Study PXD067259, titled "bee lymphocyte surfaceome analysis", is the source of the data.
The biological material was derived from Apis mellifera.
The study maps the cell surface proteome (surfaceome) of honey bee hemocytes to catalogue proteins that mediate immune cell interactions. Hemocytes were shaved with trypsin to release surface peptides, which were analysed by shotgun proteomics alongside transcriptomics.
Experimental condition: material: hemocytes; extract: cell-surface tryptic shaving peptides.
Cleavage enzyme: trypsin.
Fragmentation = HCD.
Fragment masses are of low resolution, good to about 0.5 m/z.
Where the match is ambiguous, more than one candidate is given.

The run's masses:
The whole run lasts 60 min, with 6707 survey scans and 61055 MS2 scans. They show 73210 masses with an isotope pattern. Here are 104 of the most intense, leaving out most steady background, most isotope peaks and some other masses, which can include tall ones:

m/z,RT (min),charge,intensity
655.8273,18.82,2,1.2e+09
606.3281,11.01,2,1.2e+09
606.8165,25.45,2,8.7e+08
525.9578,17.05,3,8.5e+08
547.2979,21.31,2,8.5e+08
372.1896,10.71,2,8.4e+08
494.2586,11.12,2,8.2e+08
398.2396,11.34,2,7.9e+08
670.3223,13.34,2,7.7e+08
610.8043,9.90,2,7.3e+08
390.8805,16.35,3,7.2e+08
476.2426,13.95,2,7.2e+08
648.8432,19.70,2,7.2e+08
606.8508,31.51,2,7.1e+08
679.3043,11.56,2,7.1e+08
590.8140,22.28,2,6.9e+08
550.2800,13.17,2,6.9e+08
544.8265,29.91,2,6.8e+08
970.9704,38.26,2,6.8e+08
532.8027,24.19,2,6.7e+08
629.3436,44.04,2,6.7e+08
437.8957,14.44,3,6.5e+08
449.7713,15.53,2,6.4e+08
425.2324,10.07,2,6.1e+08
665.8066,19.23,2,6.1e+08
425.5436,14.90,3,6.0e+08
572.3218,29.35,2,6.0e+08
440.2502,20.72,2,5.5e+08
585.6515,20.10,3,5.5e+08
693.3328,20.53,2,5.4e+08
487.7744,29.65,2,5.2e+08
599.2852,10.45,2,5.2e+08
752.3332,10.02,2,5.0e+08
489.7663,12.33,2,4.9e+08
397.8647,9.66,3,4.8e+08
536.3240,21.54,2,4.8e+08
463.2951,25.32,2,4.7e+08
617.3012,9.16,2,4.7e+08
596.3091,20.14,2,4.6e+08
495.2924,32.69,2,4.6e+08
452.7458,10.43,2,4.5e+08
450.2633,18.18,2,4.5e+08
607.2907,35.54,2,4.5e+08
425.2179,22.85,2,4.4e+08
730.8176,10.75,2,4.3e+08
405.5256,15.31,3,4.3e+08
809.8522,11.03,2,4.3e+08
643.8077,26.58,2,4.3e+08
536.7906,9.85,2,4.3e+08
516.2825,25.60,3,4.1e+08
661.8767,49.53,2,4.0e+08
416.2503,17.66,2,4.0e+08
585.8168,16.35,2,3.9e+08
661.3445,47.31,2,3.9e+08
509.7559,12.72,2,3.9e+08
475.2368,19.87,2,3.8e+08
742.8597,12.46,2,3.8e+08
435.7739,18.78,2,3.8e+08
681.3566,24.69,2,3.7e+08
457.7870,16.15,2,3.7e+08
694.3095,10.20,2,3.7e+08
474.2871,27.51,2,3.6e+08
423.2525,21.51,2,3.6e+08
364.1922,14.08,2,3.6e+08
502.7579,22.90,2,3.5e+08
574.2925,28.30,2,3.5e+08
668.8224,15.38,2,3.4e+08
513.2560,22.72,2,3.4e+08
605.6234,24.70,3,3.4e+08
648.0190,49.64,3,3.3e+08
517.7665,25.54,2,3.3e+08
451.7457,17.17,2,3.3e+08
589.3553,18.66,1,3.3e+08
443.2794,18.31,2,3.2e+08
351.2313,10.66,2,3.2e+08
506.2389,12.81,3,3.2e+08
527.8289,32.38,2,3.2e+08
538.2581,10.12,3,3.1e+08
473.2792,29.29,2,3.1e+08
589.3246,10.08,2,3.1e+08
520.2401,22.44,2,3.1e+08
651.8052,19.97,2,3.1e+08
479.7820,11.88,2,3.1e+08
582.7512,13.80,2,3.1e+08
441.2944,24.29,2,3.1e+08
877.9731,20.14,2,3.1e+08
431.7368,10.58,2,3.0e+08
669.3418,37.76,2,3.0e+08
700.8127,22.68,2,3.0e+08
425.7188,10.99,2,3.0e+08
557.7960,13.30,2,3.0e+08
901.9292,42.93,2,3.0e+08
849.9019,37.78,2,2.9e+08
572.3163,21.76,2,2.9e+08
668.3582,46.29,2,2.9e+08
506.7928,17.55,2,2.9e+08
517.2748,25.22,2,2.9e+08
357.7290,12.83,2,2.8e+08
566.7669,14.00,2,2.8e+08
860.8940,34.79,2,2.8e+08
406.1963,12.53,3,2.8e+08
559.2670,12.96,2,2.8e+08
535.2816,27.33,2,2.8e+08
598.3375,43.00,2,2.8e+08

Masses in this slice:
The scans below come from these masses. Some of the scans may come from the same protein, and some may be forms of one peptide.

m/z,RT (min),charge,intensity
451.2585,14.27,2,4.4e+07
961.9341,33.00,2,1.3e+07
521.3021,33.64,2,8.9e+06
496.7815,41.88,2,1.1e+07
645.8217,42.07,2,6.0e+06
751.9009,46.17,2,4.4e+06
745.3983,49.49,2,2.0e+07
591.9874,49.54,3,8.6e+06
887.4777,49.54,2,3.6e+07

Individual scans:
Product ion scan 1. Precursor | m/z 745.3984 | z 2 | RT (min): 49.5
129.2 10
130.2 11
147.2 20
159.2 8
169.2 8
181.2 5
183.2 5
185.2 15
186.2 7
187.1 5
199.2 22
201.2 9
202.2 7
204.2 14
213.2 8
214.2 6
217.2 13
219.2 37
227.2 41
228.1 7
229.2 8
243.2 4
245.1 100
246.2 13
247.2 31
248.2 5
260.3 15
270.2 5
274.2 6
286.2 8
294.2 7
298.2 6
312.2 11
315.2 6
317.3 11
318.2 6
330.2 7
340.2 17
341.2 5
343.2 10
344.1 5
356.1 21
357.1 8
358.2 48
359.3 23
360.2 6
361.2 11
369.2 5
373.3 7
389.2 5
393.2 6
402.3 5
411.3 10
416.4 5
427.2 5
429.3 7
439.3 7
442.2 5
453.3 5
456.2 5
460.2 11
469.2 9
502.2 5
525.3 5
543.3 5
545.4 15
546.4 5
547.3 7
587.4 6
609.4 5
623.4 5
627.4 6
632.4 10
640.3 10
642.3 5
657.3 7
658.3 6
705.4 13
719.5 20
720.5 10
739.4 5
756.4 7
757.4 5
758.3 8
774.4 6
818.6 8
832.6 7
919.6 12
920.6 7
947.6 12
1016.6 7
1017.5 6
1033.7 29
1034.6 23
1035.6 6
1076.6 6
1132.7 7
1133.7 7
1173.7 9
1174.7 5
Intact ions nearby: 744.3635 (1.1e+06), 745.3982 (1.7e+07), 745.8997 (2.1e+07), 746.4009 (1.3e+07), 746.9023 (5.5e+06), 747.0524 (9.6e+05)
Best hit: EDLVNSLSSWVIK - confident, 99%
From: Thioredoxin domain-containing protein (LOC411255, A0A7M7TF71)
Peak identities: y1-H2O (129.2); y1-NH3 (130.2); y1 (147.2); immonium W (159.2); a2 (217.2); b2-H2O (227.2); y2-NH3 (243.2); b2 (245.1); y2 (260.3); a3 (330.2); b3-H2O (340.2); b3 (358.2); y3 (359.3); a4 (429.3); b4-H2O (439.3); y8^2 (460.2); a5 (543.3); y4 (545.4); y4 iso1 (546.4); y11^2 (623.4); y5 (632.4); b6-H2O (640.3); y6 (719.5); y6 iso1 (720.5); y7 (832.6); y8 (919.6); y8 iso1 (920.6); y9-NH3 (1016.6); y9 (1033.7); y9 iso1 (1034.6); y10 (1132.7)

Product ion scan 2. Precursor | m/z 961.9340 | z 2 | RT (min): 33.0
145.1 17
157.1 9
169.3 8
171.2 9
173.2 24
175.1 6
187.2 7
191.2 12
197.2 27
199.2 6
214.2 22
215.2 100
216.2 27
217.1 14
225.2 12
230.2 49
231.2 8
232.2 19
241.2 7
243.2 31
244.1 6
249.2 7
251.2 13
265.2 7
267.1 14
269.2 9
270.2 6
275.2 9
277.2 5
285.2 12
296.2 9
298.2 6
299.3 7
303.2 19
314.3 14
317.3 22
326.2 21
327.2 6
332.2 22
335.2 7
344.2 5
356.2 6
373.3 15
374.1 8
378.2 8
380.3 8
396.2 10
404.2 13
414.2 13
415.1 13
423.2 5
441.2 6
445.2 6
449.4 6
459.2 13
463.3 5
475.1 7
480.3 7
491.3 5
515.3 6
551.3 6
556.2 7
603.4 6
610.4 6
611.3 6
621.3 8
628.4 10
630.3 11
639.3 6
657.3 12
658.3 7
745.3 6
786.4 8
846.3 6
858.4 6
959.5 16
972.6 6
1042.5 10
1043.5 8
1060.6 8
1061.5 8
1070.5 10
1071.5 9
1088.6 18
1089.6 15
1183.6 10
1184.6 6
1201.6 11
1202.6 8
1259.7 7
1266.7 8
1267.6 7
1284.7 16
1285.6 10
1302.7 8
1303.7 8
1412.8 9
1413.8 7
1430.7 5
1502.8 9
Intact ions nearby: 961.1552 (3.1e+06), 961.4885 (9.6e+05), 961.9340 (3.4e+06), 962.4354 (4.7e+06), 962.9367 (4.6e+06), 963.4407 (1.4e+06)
Best hit: ELTDDTFEHLTQASSGAT - confident, 99%
From: Thioredoxin domain-containing protein (LOC411255, A0A7M7TF71)
Peak identities: y2-H2O (173.2); y2 (191.2); a2 (215.2); b2-H2O (225.2); y3-H2O (230.2); b2 (243.2); b3-H2O (326.2); y4 (335.2); b3 (344.2); y5-H2O (404.2); b4-H2O (441.2); b4 (459.2); y6-H2O (475.1); y11^2 (551.3); b5-H2O (556.2); y7-H2O (603.4); y7 (621.3); b6-H2O (657.3); b6-H2O iso1 (658.3); y10 (972.6); b9-H2O (1070.5); b9 (1088.6); b9 iso1 (1089.6); b10-H2O (1183.6); b10-H2O iso1 (1184.6); b10 (1201.6); b10 iso1 (1202.6); b11-H2O (1284.7); b11-H2O iso1 (1285.6); b11 (1302.7); b11 iso1 (1303.7); b12 (1430.7)

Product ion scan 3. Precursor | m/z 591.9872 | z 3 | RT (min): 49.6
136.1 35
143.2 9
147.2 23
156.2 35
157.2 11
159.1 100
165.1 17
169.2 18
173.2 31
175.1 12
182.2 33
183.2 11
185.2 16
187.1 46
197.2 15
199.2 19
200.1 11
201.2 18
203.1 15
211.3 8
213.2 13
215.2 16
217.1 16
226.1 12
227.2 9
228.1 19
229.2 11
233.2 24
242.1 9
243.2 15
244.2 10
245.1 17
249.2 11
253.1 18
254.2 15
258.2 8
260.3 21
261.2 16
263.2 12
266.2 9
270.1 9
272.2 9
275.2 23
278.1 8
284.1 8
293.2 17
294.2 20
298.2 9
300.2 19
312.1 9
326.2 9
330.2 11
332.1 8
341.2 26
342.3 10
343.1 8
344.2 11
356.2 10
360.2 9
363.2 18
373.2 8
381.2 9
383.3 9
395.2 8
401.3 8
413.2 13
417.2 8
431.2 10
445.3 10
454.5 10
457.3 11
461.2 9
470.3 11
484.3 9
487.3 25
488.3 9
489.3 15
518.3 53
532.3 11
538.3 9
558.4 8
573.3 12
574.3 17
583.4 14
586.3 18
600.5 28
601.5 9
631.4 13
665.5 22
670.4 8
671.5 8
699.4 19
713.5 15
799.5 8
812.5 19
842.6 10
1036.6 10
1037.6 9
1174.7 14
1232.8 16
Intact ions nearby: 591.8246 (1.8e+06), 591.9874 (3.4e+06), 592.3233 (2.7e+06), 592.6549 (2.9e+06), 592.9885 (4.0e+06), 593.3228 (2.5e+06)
Best hit: ASLETVSDEELINLIK - confident, 99%
From: Thioredoxin domain-containing protein (LOC411255, A0A7M7TF71)
Peak identities: y1 (147.2); b2 (159.1); y3^2 (187.1); y2-NH3 (243.2); y2 (260.3); b3 (272.2); b4-H2O (383.3); b4 (401.3); y4-NH3 (470.3); b5-H2O (484.3); y4 (487.3); y4 iso1 (488.3); a6 (573.3); parent-H2O^3 (586.3); y5 (600.5); b7-H2O (670.4); y6 (713.5); y7 (842.6); b11 (1174.7)

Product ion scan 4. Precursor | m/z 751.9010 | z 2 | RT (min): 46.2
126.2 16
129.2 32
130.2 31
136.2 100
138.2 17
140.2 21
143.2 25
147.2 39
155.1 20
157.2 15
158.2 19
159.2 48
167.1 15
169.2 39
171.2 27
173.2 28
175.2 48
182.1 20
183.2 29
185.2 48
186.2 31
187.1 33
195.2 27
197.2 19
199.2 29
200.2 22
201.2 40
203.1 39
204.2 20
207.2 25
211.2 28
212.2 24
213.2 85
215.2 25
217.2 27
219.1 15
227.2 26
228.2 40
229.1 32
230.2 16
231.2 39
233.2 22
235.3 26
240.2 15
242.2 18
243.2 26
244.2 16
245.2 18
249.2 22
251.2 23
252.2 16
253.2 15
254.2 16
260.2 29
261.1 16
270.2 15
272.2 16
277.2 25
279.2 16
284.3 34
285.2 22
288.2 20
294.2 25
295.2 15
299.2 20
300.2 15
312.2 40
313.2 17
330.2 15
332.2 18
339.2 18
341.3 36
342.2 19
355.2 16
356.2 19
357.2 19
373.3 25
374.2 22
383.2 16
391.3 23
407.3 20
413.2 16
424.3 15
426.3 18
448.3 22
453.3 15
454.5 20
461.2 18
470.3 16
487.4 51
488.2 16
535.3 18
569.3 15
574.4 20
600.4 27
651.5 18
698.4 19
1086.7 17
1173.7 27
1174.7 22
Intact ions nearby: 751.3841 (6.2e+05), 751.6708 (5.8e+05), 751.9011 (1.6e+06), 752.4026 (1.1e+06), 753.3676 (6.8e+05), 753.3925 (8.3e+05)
Relative to scan 3, the neutral mass is about 271.15 Da lighter. Recurring here: scan 3's y1, y2, y4 and y5.
Best hit: ETVSDEELINLIK - confident, 99%
From: Thioredoxin domain-containing protein (LOC411255, A0A7M7TF71)
Peak identities: y1-H2O (129.2); y1 (147.2); a2 (203.1); b2-H2O (213.2); b2 (231.2); y2-H2O (242.2); y2-NH3 (243.2); y2 (260.2); b3-H2O (312.2); b3 (330.2); y3 (373.3); y4-NH3 (470.3); y4 (487.4); y4 iso1 (488.2); y5 (600.4); y9 (1086.7); y10 (1173.7); y10 iso1 (1174.7)

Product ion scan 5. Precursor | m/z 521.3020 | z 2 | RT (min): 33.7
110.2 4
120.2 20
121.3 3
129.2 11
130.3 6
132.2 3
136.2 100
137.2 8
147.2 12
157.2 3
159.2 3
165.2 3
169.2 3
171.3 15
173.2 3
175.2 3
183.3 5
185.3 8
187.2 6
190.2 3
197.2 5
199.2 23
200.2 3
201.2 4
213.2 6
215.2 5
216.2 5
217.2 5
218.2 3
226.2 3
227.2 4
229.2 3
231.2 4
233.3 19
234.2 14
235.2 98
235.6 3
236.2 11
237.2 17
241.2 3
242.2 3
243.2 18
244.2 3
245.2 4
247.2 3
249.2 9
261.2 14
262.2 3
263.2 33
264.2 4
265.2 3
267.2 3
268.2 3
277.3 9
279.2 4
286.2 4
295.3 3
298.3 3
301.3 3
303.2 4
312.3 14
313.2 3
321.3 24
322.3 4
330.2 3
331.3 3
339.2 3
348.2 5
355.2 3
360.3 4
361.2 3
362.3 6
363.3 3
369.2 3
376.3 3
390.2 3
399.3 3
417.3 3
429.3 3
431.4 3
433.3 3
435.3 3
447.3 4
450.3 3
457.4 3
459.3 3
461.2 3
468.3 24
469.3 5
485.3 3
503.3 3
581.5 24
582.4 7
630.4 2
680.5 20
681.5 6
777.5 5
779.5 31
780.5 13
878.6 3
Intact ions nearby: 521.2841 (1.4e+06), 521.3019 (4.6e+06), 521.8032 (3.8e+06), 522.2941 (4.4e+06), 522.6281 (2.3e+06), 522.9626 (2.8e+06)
Best hit: YVVVLFSSK - confident, 99%
From: Thioredoxin domain-containing protein (LOC411255, A0A7M7TF71)
Peak identities: immonium F (120.2); y1-H2O (129.2); y1 (147.2); y2-NH3 (217.2); y2 (234.2); a2 (235.2); b2-H2O (245.2); b2 (263.2); y3-H2O (303.2); y3 (321.3); b3 (362.3); y4-H2O (450.3); y4 (468.3); y4 iso1 (469.3); y5 (581.5); y5 iso1 (582.4); y6 (680.5); y6 iso1 (681.5); y7 (779.5); y7 iso1 (780.5); y8 (878.6)

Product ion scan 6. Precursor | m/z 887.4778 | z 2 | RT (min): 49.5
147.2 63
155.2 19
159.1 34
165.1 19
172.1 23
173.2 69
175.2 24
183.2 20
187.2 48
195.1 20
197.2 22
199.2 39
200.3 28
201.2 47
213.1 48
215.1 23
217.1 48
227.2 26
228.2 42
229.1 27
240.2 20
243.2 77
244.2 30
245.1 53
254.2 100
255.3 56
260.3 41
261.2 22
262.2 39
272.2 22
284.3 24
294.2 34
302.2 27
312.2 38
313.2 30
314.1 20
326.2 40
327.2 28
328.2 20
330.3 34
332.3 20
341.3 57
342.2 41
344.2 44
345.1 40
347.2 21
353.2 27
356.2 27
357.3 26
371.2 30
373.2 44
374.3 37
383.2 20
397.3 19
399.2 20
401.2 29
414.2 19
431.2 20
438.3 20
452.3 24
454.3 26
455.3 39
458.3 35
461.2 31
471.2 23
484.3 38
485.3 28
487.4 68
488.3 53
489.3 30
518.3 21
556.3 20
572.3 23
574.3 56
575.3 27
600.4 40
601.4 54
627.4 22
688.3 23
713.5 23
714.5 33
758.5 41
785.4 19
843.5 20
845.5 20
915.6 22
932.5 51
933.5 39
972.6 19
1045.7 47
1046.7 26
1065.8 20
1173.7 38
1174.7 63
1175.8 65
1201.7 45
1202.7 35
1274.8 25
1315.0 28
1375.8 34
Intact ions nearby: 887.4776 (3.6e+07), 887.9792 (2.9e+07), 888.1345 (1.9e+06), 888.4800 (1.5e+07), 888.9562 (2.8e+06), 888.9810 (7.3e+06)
The same neutral mass as scan 3, in a different charge state and at about the same time. The peaks in common include scan 3's b3, b4, b11, y1, y2, y4, y5 and y6.
Best hit: ASLETVSDEELINLIK - confident, 99%
From: Thioredoxin domain-containing protein (LOC411255, A0A7M7TF71)
Peak identities: y1 (147.2); b2 (159.1); b3-H2O (254.2); y2 (260.3); b3 (272.2); y3 or a4 (373.2); b4-H2O (383.2); b4 (401.2); b5-H2O (484.3); y4 (487.4); y5 (600.4); b6 (601.4); b7 (688.3); y6 (713.5); b8-H2O (785.4); b9 (932.5); b9 iso1 (933.5); y10 (1173.7); b11 (1174.7)

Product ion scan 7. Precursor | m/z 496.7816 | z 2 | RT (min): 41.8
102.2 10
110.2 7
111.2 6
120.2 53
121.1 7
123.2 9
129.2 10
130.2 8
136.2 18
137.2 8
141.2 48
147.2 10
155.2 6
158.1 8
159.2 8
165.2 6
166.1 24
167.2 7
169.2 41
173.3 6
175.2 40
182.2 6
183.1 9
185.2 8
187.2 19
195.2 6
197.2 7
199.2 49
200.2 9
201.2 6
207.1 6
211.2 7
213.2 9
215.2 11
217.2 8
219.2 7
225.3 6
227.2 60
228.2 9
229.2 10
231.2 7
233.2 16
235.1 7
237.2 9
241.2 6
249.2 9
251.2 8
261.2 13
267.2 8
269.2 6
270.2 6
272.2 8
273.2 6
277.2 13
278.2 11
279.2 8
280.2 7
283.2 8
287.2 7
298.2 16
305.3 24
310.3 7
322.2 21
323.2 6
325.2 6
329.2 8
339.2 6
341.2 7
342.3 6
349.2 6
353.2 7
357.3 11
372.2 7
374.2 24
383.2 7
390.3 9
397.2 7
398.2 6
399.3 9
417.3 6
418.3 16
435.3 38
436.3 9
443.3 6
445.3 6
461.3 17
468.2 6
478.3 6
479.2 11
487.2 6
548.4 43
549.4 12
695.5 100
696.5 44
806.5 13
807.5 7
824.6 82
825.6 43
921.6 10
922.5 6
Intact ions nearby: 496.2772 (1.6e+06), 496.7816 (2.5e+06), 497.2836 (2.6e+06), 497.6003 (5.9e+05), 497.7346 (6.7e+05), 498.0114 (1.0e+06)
Best hit: APEFILFR - confident, 99%
From: Thioredoxin domain-containing protein (LOC411255, A0A7M7TF71)
Peak identities: immonium F (120.2); a2 (141.2); y1-NH3 (158.1); b2 (169.2); y1 (175.2); a3 (270.2); b3 (298.2); y2-NH3 (305.3); y2 (322.2); y3-NH3 (418.3); y3 (435.3); y3 iso1 (436.3); b4 (445.3); y4 (548.4); y4 iso1 (549.4); y5 (695.5); y5 iso1 (696.5); y6-H2O (806.5); y6 (824.6); y6 iso1 (825.6); y7 (921.6); y7 iso1 (922.5)

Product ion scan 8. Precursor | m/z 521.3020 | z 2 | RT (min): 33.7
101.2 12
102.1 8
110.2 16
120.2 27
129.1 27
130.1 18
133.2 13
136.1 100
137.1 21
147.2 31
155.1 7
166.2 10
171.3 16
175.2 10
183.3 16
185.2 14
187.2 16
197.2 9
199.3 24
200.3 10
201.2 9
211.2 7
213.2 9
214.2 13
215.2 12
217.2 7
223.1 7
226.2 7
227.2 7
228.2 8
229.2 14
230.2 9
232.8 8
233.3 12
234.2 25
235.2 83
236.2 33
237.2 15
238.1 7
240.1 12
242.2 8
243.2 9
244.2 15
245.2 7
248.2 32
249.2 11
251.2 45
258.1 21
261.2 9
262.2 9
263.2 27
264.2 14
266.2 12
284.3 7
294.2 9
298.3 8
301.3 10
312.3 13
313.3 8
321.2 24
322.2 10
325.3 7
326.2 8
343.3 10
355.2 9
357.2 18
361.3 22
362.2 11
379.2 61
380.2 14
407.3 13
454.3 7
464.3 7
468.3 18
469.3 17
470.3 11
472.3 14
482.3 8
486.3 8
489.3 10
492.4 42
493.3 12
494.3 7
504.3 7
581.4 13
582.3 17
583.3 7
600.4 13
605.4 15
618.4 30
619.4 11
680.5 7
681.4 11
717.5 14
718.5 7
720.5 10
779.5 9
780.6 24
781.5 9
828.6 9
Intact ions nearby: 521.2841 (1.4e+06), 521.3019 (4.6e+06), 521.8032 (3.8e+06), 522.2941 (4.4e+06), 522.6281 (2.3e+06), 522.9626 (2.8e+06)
The same precursor as scan 5 and at about the same time. The peaks in common include that scan's b3, y1, y2, y3, y4, y5, y6 and y7.
Best hit: YVVVLFSSK - confident, 99%
From: Thioredoxin domain-containing protein (LOC411255, A0A7M7TF71)
Peak identities: immonium F (120.2); y1 (147.2); y2-NH3 (217.2); y2 (234.2); a2 (235.2); b2 (263.2); y3 (321.2); b3 (362.2); y4 (468.3); y5 (581.4); y6 (680.5); y7 (779.5)

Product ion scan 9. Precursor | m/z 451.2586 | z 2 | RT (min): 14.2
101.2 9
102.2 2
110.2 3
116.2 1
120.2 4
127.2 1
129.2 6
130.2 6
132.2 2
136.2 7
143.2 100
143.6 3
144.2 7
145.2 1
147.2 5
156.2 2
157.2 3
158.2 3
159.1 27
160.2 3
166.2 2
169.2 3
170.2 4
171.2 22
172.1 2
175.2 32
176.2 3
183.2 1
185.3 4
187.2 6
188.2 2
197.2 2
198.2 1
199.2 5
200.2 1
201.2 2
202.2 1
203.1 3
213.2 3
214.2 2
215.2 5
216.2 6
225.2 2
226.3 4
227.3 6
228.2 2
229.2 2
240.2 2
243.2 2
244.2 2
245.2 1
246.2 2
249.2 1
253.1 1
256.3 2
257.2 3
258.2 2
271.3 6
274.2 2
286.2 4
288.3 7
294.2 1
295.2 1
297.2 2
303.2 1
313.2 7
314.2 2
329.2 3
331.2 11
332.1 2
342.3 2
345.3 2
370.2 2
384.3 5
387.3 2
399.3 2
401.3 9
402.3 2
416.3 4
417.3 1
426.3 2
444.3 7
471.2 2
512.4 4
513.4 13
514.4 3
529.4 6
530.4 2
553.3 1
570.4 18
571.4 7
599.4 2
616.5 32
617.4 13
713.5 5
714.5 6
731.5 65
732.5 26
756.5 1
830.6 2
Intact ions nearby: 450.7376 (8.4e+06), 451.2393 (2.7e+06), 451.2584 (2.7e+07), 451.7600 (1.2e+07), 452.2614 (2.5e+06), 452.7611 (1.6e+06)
Best hit: AVDSQLLR - confident, 99%
From: Thioredoxin domain-containing protein (LOC411255, A0A7M7TF71)
Peak identities: a2 (143.2); y1-H2O (157.2); y1-NH3 (158.2); b2 (171.2); y1 (175.2); y2-NH3 (271.3); b3 (286.2); y2 (288.3); y3 (401.3); y3 iso1 (402.3); y4-NH3 (512.4); y4 (529.4); y4 iso1 (530.4); y5-NH3 (599.4); y5 (616.5); y5 iso1 (617.4); y6-H2O (713.5); y6-NH3 (714.5); y6 (731.5); y6 iso1 (732.5); y7 (830.6)

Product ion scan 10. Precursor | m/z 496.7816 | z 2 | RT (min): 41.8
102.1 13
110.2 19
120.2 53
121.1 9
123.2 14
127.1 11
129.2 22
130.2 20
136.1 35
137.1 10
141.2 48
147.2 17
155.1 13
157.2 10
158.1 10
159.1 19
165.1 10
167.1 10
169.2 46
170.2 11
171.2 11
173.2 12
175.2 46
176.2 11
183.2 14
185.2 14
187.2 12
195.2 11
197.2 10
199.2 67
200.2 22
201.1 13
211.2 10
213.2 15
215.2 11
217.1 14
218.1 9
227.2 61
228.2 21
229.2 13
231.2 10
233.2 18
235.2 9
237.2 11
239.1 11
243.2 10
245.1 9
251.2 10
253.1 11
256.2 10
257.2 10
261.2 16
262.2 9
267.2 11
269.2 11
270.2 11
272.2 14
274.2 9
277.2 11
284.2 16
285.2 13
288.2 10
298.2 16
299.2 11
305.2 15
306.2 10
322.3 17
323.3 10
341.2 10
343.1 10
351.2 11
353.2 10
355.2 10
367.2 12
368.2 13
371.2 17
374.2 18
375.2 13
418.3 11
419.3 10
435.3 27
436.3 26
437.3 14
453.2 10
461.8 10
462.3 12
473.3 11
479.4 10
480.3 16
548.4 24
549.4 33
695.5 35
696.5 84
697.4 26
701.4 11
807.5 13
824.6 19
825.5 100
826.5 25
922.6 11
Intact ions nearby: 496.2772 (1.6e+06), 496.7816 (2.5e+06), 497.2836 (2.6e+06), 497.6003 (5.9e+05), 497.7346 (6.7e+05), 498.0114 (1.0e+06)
The same precursor as scan 7 and at about the same time. The peaks in common include that scan's b2, b3, y1, y2, y3, y4, y5 and y6.
Best hit: APEFILFR - confident, 99%
From: Thioredoxin domain-containing protein (LOC411255, A0A7M7TF71)
Peak identities: immonium F (120.2); a2 (141.2); y1-H2O (157.2); y1-NH3 (158.1); b2 (169.2); y1 (175.2); a3 (270.2); b3 (298.2); y2 (322.3); y3-NH3 (418.3); y3 (435.3); y4 (548.4); y5 (695.5); y6-NH3 (807.5); y6 (824.6)

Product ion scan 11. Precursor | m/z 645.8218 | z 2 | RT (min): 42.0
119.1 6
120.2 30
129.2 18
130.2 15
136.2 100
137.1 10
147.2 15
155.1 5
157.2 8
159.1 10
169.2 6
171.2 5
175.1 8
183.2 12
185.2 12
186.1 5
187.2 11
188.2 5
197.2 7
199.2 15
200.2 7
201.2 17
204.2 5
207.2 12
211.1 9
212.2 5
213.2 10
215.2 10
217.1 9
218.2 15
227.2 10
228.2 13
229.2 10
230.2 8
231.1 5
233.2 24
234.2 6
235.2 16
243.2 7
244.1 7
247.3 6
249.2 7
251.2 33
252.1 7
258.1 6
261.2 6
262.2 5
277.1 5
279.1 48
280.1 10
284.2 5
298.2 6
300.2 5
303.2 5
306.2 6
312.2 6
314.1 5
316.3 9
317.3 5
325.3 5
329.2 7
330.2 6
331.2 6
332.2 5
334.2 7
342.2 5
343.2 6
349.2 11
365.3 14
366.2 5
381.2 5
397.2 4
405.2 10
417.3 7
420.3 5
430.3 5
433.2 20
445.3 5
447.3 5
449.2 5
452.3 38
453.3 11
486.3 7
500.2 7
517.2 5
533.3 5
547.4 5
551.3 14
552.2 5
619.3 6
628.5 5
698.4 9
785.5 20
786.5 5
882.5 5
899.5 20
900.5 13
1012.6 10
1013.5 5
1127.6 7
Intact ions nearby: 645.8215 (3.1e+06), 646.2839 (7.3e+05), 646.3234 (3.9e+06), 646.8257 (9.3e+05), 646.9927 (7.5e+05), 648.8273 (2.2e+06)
Best hit: YDINSFVSFAK - confident, 99%
From: Thioredoxin domain-containing protein (LOC411255, A0A7M7TF71)
Peak identities: immonium F (120.2); y1-H2O (129.2); y1 (147.2); y2-NH3 (201.2); y2 (218.2); a2 (251.2); b2-H2O (261.2); b2 (279.1); y3 (365.3); y3 iso1 (366.2); y4 (452.3); y4 iso1 (453.3); y5-H2O (533.3); y5 (551.3); y5 iso1 (552.2); y6 (698.4); y7 (785.5); y7 iso1 (786.5); y8-NH3 (882.5); y8 (899.5); y8 iso1 (900.5); y9 (1012.6); y9 iso1 (1013.5)

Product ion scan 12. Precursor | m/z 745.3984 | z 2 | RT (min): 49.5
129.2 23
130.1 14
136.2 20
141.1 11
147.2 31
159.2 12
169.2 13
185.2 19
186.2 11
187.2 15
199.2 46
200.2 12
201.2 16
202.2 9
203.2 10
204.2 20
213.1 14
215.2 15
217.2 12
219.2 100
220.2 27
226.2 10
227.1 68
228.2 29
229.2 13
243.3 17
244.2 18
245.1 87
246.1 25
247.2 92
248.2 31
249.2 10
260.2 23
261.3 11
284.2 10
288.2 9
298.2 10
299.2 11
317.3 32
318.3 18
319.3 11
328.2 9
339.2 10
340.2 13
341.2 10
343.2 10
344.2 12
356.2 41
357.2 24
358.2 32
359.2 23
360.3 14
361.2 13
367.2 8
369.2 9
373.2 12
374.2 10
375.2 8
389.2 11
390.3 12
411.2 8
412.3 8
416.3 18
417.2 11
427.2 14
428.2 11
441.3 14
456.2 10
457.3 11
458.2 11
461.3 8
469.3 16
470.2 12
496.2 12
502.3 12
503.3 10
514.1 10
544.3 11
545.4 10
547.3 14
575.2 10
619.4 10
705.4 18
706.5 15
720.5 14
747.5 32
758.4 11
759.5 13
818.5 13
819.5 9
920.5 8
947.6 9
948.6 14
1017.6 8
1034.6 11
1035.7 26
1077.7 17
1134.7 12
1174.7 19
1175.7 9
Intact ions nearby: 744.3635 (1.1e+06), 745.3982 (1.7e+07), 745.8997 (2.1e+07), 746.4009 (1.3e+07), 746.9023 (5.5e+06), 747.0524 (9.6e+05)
Same precursor as scan 1 and at about the same time. Recurring here: scan 1's b2, b3, y1 and y2.
Best hit: EDLVNSLSSWVIK - confident, 99%
From: Thioredoxin domain-containing protein (LOC411255, A0A7M7TF71)
Peak identities: y1 (147.2); immonium W (159.2); a2 (217.2); b2-H2O (227.1); b2 (245.1); y2 (260.2); b3-H2O (340.2); b3 (358.2); b4 (457.3)

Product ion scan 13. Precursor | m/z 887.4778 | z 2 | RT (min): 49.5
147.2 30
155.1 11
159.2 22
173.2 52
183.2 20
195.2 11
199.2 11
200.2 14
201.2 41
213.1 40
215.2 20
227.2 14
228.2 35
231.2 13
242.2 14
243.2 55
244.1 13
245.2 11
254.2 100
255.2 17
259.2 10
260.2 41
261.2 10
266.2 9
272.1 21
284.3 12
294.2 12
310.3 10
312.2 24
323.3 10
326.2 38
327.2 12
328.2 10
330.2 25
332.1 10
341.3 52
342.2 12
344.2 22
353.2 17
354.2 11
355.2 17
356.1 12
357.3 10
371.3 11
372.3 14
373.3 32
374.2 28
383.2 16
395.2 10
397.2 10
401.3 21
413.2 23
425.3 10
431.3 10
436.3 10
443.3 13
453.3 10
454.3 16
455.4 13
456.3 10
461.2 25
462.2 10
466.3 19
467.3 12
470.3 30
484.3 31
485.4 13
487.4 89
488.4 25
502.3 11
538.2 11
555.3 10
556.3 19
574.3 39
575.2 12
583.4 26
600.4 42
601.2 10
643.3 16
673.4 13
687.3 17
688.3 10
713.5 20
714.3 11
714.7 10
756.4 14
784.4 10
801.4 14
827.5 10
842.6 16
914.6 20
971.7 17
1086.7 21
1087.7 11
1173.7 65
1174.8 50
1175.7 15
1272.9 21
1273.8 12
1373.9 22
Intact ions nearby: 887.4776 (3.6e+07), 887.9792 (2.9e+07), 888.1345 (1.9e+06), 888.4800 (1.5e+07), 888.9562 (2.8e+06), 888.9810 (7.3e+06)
The same precursor as scan 6 and at about the same time. Recurring here: scan 6's b3, b4, y1, y2, y4, y5, y6 and y10.
Best hit: ASLETVSDEELINLIK - confident, 99%
From: Thioredoxin domain-containing protein (LOC411255, A0A7M7TF71)
Peak identities: y1 (147.2); b2 (159.2); y2-H2O (242.2); b3-H2O (254.2); y2 (260.2); b3 (272.1); y3 (373.3); b4-H2O (383.2); b4 (401.3); y4-NH3 (470.3); b5-H2O (484.3); b5-H2O iso1 (485.4); y4 (487.4); y4 iso1 (488.4); b5 (502.3); b6-H2O or y5-NH3 (583.4); y5 (600.4); y6 (713.5); y7 (842.6); y8 (971.7); y9 (1086.7); y9 iso1 (1087.7); y10 (1173.7); y10 iso1 (1174.8); y11 (1272.9); y11 iso1 (1273.8); y12 (1373.9)

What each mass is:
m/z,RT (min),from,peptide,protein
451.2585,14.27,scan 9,AVDSQLLR,Thioredoxin domain-containing protein (A0A7M7TF71)
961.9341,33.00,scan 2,ELTDDTFEHLTQASSGAT,Thioredoxin domain-containing protein (A0A7M7TF71)
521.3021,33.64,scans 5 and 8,YVVVLFSSK,Thioredoxin domain-containing protein (A0A7M7TF71)
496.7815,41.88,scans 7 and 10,APEFILFR,Thioredoxin domain-containing protein (A0A7M7TF71)
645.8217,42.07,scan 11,YDINSFVSFAK,Thioredoxin domain-containing protein (A0A7M7TF71)
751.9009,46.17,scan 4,ETVSDEELINLIK,Thioredoxin domain-containing protein (A0A7M7TF71)
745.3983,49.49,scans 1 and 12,EDLVNSLSSWVIK,Thioredoxin domain-containing protein (A0A7M7TF71)
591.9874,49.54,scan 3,ASLETVSDEELINLIK,Thioredoxin domain-containing protein (A0A7M7TF71)
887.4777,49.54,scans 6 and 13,ASLETVSDEELINLIK,Thioredoxin domain-containing protein (A0A7M7TF71)

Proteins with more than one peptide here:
- Scans 1, 2, 3, 4, 5, 6, 7, 8, 9, 10, 11, 12 and 13: 8 peptides of Thioredoxin domain-containing protein (LOC411255, A0A7M7TF71). These scans cover residues 19-34, 38-46, 63-83, 127-144, 201-208 and 220-230 of its 296 residues.